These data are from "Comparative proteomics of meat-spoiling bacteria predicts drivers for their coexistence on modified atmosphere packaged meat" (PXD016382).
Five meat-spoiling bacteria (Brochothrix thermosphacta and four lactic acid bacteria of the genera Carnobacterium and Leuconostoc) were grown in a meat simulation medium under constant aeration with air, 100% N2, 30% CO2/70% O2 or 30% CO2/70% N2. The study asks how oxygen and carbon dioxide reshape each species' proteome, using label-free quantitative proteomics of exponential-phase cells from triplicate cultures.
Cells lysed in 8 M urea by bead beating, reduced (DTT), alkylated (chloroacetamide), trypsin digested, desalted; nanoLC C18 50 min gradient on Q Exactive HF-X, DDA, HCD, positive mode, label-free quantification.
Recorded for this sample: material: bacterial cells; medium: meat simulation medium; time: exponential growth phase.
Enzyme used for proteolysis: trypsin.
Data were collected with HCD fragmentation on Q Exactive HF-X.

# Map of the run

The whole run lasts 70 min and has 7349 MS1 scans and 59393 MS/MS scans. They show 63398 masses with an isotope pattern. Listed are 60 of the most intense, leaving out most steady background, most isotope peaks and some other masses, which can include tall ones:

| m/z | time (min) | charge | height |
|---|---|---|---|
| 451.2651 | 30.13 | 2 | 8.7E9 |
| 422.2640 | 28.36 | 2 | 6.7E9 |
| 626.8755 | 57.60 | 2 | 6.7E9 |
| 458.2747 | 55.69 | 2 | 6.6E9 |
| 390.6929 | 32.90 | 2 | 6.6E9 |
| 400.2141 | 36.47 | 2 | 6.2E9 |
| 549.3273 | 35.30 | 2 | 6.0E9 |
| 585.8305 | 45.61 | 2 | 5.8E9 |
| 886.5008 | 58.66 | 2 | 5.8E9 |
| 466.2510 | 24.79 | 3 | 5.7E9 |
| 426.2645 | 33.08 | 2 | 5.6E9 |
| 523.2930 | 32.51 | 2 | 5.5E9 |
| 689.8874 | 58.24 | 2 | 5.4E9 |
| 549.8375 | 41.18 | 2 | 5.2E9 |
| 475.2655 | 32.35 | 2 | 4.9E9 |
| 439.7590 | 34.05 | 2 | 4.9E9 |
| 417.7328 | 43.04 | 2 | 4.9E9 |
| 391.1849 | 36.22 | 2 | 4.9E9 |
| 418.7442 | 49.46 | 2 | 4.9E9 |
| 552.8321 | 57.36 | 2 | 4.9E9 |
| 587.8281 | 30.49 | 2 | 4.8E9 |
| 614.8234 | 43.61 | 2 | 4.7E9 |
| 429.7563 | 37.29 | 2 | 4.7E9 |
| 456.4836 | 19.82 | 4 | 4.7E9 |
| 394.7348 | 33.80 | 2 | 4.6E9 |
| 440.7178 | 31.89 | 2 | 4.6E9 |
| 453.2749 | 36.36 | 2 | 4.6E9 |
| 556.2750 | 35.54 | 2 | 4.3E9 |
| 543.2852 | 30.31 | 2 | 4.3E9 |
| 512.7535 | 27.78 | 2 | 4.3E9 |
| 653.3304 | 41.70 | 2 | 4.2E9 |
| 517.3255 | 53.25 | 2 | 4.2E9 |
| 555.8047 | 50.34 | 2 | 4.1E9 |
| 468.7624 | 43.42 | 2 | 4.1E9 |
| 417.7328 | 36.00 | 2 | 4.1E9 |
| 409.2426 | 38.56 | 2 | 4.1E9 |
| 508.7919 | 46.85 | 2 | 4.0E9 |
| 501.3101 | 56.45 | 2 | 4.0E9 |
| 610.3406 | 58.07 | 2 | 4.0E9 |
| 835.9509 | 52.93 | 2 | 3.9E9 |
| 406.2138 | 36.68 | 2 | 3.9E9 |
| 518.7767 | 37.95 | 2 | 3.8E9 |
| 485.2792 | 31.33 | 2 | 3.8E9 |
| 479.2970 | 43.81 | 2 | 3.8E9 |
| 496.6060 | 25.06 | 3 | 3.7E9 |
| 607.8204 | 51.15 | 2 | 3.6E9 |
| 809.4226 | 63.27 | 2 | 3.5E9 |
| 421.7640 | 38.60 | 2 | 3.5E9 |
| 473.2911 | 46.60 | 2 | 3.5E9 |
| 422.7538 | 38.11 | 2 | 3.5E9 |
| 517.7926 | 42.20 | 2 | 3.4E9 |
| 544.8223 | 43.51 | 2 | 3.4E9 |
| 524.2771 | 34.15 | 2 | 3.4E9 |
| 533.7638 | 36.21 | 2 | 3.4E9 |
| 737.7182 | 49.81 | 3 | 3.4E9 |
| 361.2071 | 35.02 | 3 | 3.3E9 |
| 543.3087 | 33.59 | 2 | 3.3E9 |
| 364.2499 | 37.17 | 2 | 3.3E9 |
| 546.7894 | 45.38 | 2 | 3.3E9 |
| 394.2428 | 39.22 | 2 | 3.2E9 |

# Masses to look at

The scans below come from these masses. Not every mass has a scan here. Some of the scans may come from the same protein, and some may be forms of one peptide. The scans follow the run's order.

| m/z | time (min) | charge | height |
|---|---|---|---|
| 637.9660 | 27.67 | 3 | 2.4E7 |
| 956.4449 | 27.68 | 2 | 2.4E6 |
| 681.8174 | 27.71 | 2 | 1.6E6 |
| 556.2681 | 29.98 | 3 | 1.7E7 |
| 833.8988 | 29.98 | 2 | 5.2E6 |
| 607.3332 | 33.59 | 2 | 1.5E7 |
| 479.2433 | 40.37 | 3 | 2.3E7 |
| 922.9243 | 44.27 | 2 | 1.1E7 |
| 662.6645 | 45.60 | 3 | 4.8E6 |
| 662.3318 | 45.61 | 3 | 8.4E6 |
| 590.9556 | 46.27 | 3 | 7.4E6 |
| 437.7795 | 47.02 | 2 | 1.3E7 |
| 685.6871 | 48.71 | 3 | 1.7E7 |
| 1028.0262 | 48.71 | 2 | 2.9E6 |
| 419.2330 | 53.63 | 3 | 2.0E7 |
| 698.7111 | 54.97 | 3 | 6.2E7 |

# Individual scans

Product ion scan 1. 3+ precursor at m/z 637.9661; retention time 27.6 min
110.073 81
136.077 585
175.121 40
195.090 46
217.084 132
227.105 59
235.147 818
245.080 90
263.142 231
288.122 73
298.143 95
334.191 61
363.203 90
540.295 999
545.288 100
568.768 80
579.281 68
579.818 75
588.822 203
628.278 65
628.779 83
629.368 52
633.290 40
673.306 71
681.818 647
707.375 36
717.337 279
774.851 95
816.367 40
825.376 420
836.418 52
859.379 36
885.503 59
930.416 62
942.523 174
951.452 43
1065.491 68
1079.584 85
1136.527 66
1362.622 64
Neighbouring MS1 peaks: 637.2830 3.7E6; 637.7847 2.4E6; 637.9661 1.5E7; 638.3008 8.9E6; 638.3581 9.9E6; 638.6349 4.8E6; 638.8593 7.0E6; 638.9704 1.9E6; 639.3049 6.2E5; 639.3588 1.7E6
Best hit: YVTDAPEANDEKTDSTR [99%]
Peak labels: imm Y at 136.077, y1 at 175.121, TD internal at 217.084, PE internal at 227.105, a2 at 235.147, DE internal at 245.080, b2 at 263.142, TDA internal at 288.122, APE internal at 298.143, y3 at 363.203, y10^2+ at 568.768, y5 at 579.281, y11^2+ at 633.290, y12-NH3^2+ at 673.306, y12^2+ at 681.818, y6 at 707.375, y13^2+ at 717.337, y14^2+ at 774.851, y15-H2O^2+ at 816.367, y15^2+ at 825.376, y7 at 836.418, y8 at 951.452, y9 at 1065.491, y10 at 1136.527, y12 at 1362.622
Likely also present: VPHGGGGVVQNVR (2+), giving b3 at 334.191, y9 at 885.503, y10 at 942.523, y11 at 1079.584

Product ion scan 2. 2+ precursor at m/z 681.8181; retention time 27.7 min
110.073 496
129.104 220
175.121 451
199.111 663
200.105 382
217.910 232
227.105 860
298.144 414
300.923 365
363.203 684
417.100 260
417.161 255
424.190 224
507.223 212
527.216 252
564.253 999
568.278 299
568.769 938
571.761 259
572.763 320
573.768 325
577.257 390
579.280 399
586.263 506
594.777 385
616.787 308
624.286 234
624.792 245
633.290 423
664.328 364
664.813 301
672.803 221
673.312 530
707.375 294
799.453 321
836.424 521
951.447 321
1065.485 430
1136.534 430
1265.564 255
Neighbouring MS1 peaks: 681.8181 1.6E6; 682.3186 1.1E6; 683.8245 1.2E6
Relative to scan 1, this peptide measures about 549.25 Da lighter. Recurring here: scan 1's y5, y6, y7, y8, y9, y10, y10^2+ and y11^2+.
Best hit: PEANDEKTDSTR [99%]
Peak labels: y1 at 175.121, a2 at 199.111, b2 at 227.105, b3 at 298.144, y3 at 363.203, b5 at 527.216, y10^2+ at 568.769, y5 at 579.280, y11-H2O^2+ at 624.286, y11-H2O^2+ M+1 at 624.792, y11^2+ at 633.290, p-NH3^2+ at 673.312, y6 at 707.375, y7 at 836.424, y8 at 951.447, y9 at 1065.485, y10 at 1136.534, y11 at 1265.564

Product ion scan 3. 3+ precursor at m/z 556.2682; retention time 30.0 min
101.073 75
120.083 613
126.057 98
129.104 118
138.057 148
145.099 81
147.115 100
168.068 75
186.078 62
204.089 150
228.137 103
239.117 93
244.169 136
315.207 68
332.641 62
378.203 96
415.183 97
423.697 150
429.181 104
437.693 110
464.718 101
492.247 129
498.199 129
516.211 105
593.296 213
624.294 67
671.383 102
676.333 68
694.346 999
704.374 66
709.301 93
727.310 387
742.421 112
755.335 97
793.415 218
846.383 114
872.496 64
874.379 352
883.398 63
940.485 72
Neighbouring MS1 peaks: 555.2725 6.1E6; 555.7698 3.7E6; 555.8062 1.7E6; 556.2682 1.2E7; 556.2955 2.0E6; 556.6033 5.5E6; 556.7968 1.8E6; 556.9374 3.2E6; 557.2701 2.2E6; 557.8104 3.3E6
Best hit: EDRDPNFVTTNSGSK [99%]
Peak labels: imm F at 120.083, y1-H2O at 129.104, y1 at 147.115, y4 at 378.203, b7-NH3^2+ at 429.181, b7^2+ at 437.693, y5 at 492.247, b4-H2O at 498.199, b4 at 516.211, y6 at 593.296, y7-H2O at 676.333, y7 at 694.346, b6-H2O at 709.301, b6 at 727.310, y8 at 793.415, a7 at 846.383, b7 at 874.379, y9 at 940.485

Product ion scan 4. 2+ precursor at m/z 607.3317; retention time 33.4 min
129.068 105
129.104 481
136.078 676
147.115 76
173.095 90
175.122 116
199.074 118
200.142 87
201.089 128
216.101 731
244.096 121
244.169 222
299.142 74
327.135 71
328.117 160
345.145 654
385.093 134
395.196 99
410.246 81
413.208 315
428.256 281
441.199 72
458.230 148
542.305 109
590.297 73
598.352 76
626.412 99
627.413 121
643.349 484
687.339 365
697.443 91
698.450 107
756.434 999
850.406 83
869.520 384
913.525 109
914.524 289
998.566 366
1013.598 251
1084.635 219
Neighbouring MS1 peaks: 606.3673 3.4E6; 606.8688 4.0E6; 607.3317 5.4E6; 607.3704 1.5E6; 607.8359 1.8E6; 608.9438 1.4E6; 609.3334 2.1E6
Best hit: TNEIITNPSPK [99%]
Peak labels: y1-H2O at 129.104, y1 at 147.115, b2-NH3 at 199.074, b2 at 216.101, NE internal at 244.096, y2 at 244.169, b3-H2O at 327.135, b3-NH3 at 328.117, b3 at 345.145, y4-H2O at 410.246, y4 at 428.256, b4-NH3 at 441.199, b4 at 458.230, y5 at 542.305, y6 at 643.349, y7 at 756.434, y8 at 869.520, y9 at 998.566

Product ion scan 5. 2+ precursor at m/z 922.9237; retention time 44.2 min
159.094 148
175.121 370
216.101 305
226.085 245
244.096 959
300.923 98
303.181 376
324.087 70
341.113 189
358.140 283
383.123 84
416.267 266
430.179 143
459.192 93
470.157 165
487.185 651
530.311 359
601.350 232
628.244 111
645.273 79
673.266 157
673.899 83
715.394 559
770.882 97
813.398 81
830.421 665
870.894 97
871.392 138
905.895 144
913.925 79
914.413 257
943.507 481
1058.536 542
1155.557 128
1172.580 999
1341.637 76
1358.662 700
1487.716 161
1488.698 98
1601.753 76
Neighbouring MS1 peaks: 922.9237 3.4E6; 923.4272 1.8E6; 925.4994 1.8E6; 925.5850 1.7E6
Best hit: NENEWNDLDNANLQR [99%]
Peak labels: imm W at 159.094, y1 at 175.121, a2 at 216.101, b2-H2O at 226.085, b2 at 244.096, y2 at 303.181, b3-NH3 at 341.113, b3 at 358.140, y3 at 416.267, NEW internal at 430.179, a4 at 459.192, b4-NH3 at 470.157, b4 at 487.185, y4 at 530.311, y5 at 601.350, a5 at 645.273, b5 at 673.266, y6 at 715.394, y7-NH3 at 813.398, y7 at 830.421, p-H2O^2+ at 913.925, p-NH3^2+ at 914.413, y8 at 943.507, y9 at 1058.536, y10-NH3 at 1155.557, y10 at 1172.580, y11-NH3 at 1341.637, y11 at 1358.662, y12 at 1487.716, y13 at 1601.753

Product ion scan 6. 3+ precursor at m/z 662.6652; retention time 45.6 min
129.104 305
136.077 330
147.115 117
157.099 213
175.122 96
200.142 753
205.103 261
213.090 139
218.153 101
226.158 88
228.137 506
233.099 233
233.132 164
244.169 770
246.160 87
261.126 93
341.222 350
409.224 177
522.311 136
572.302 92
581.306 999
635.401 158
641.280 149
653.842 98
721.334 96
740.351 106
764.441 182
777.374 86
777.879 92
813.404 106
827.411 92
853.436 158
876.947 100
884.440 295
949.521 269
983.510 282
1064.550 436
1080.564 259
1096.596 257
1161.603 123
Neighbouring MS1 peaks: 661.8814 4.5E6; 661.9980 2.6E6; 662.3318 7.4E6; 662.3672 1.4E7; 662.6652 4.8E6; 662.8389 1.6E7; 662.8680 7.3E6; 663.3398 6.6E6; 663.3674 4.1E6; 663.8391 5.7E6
Best hit: TMVVLYGDHYGISNTDAK with an M+2 precursor [40%]; else another sequence or form [60%]
Peak labels: y1-H2O at 129.104, imm Y at 136.077, y1 at 147.115, a2 at 205.103, y2 at 218.153, b2 at 233.099, y14^2+ at 777.374, y14^2+ M+1 at 777.879

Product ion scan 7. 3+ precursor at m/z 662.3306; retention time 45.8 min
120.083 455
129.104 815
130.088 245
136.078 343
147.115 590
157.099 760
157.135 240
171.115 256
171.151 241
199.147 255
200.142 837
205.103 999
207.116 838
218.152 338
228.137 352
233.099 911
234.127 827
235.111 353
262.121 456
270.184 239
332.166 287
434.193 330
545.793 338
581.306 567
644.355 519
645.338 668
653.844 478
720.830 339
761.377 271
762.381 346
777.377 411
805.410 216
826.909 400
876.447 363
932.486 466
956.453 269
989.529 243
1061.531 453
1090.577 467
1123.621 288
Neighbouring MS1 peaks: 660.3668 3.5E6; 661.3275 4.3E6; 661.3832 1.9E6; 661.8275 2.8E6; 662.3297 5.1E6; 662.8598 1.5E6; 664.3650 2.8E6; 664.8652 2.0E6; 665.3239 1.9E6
Best hit: TMVVLYGDHYGISNTDAK with an M+1 precursor [90%]
Peak labels: y1-H2O at 129.104, y1-NH3 at 130.088, imm Y at 136.078, y1 at 147.115, y2-H2O at 200.142, a2 at 205.103, y2 at 218.152, b2 at 233.099, b3 at 332.166, y13^2+ at 720.830, y14^2+ at 777.377, y8 at 805.410, y15^2+ at 826.909, y16^2+ at 876.447

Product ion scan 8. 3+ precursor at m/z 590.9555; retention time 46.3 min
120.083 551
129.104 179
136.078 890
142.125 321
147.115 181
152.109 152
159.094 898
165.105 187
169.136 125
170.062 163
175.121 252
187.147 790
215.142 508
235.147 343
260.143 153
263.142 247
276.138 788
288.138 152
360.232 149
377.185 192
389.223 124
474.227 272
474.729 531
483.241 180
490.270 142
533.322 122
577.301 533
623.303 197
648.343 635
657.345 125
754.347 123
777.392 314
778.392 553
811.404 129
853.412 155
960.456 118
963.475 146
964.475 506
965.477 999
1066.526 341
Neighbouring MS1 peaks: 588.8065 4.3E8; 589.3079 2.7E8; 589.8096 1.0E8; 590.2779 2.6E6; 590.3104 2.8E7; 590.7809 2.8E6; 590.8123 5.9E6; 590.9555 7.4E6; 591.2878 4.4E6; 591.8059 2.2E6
Best hit: NKDWITSDYASLSDR [99%]
Peak labels: imm Y at 136.078, imm W at 159.094, y1 at 175.121, y3 at 377.185, y4 at 490.270, y5 at 577.301, y6 at 648.343, b5 at 657.345, y7 at 811.404, b8 at 960.456

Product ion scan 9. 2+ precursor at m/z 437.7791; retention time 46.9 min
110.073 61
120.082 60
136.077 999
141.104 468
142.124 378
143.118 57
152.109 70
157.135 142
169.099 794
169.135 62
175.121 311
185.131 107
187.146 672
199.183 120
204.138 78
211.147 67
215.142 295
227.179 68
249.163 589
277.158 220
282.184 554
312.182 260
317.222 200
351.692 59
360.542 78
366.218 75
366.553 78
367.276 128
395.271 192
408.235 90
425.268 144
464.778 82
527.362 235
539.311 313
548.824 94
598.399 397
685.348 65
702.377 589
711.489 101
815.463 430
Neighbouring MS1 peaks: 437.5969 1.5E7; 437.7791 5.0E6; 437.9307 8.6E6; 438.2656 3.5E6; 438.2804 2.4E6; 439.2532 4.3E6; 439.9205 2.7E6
Best hit: YLAPILGK [99%]
Peak labels: imm Y at 136.077, y2 at 204.138, a2 at 249.163, b2 at 277.158, LAP internal at 282.184, y3 at 317.222, LAPI internal at 395.271, y5 at 527.362, y6 at 598.399, y7 at 711.489
Likely also present: ITPALLYNIHR (3+), giving y1 at 175.121, b2 at 215.142, y2 at 312.182, y3 at 425.268, y4 at 539.311, y5 at 702.377, y6 at 815.463

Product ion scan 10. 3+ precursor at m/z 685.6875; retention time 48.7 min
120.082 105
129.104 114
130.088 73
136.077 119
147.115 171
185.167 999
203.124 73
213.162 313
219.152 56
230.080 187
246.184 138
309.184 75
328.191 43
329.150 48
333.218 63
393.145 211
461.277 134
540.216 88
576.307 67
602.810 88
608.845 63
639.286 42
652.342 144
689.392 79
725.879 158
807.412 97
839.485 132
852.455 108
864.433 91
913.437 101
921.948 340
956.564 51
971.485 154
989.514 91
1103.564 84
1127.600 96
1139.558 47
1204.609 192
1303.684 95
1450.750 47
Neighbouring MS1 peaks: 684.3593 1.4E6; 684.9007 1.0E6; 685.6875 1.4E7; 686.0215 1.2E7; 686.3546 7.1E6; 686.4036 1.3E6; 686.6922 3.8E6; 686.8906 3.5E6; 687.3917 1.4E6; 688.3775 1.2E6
Best hit: IVDNYFVTNHYLDQSVK [99%]
Peak labels: imm F at 120.082, y1-H2O at 129.104, y1-NH3 at 130.088, imm Y at 136.077, y1 at 147.115, a2 at 185.167, b2 at 213.162, DN internal at 230.080, y2 at 246.184, b3 at 328.191, VDN internal at 329.150, y3 at 333.218, DNY internal at 393.145, y4 at 461.277, DNYF internal at 540.216, y5 at 576.307, y10^2+ at 602.810, y11^2+ at 652.342, y6 at 689.392, y12^2+ at 725.879, y13^2+ at 807.412, y7 at 852.455, y14^2+ at 864.433, y15-NH3^2+ at 913.437, y15^2+ at 921.948, y16^2+ at 971.485, y8 at 989.514, y9 at 1103.564, y10 at 1204.609, y11 at 1303.684, y12 at 1450.750

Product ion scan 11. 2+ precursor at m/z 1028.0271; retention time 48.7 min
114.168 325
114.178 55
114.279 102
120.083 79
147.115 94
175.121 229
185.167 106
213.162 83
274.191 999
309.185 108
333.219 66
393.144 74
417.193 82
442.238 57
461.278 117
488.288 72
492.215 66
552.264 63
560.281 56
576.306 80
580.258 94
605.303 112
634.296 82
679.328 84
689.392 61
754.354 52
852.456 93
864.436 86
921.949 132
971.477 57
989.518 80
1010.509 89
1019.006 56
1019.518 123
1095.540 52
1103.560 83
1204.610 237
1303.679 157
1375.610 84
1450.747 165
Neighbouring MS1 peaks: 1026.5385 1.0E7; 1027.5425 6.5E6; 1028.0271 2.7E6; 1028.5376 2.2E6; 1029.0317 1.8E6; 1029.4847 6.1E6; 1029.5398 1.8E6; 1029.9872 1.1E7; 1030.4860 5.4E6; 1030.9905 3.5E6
The same neutral mass as scan 10, in a different charge state and at about the same time. Recurring here: that scan's y8, y9, y10, y11, y12, y14^2+, y15^2+ and y16^2+.
Best hit: IVDNYFVTNHYLDQSVK [99%]
Peak labels: imm F at 120.083, y1 at 147.115, a2 at 185.167, b2 at 213.162, y3 at 333.219, DNY internal at 393.144, b4 at 442.238, y4 at 461.278, VDNY internal at 492.215, y5 at 576.306, b5 at 605.303, y6 at 689.392, y7 at 852.456, y14^2+ at 864.436, y15^2+ at 921.949, y16^2+ at 971.477, y8 at 989.518, p-NH3^2+ at 1019.518, y9 at 1103.560, y10 at 1204.610, y11 at 1303.679, y12 at 1450.747

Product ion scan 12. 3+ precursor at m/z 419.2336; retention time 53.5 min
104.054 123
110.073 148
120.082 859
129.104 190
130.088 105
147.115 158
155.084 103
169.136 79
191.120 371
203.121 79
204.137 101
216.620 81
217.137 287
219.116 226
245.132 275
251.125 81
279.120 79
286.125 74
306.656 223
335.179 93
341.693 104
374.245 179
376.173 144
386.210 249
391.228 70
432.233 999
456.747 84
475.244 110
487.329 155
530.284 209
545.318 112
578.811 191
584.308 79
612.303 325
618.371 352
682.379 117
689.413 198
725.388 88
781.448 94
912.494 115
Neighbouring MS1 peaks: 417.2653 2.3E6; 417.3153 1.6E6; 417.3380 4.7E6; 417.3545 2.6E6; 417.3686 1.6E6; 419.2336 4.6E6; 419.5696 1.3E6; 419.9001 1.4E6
Best hit: VPFMVHIPGMK [99%]
Peak labels: imm M at 104.054, imm H at 110.073, imm F at 120.082, y1-H2O at 129.104, y1-NH3 at 130.088, y1 at 147.115, PG internal at 155.084, a2 at 169.136, y4^2+ at 216.620, PF-CO internal at 217.137, PF internal at 245.132, FM-CO internal at 251.125, FM internal at 279.120, PGM internal at 286.125, y3 at 335.179, y6^2+ at 341.693, PFM internal at 376.173, y10^3+ at 386.210, y7^2+ at 391.228, y4 at 432.233, y8^2+ at 456.747, b4 at 475.244, y9^2+ at 530.284, y5 at 545.318, y10^2+ at 578.811, PFMVH internal at 612.303, y6 at 682.379, PFMVHI internal at 725.388, y7 at 781.448, y8 at 912.494

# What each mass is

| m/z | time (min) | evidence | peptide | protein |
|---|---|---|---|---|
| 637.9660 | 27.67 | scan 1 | YVTDAPEANDEKTDSTR | LTA synthase family protein (A0A9Q3XVC9) |
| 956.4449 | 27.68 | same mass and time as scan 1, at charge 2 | YVTDAPEANDEKTDSTR | LTA synthase family protein (A0A9Q3XVC9) |
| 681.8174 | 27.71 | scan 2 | PEANDEKTDSTR | LTA synthase family protein (A0A9Q3XVC9) |
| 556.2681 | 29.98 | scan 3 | EDRDPNFVTTNSGSK | LTA synthase family protein (A0A9Q3XVC9) |
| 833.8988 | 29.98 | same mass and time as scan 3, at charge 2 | EDRDPNFVTTNSGSK | LTA synthase family protein (A0A9Q3XVC9) |
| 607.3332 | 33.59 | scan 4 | TNEIITNPSPK | LTA synthase family protein (A0A9Q3XVC9) |
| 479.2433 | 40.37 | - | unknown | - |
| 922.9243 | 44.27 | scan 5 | NENEWNDLDNANLQR | LTA synthase family protein (A0A9Q3XVC9) |
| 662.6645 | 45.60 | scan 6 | TMVVLYGDHYGISNTDAK with an M+2 precursor (only a guess) | LTA synthase family protein (A0A9Q3XVC9), if the peptide is right |
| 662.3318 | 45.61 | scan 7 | TMVVLYGDHYGISNTDAK with an M+1 precursor | LTA synthase family protein (A0A9Q3XVC9) |
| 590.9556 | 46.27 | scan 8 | NKDWITSDYASLSDR | LTA synthase family protein (A0A9Q3XVC9) |
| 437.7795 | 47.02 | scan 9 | YLAPILGK | LTA synthase family protein (A0A9Q3XVC9) |
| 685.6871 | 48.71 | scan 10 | IVDNYFVTNHYLDQSVK | LTA synthase family protein (A0A9Q3XVC9) |
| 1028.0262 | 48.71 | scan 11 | IVDNYFVTNHYLDQSVK | LTA synthase family protein (A0A9Q3XVC9) |
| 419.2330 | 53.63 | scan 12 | VPFMVHIPGMK | LTA synthase family protein (A0A9Q3XVC9) |
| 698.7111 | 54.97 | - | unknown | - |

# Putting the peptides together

- Scans 1, 2, 3, 4, 5, 7, 8, 9, 10, 11 and 12: 10 peptides of LTA synthase family protein (KIJ12_04725, A0A9Q3XVC9). These scans cover residues 449-480, 495-546, 595-609, 615-625 and 707-723 of its 736 residues. Scan 6 may belong here too.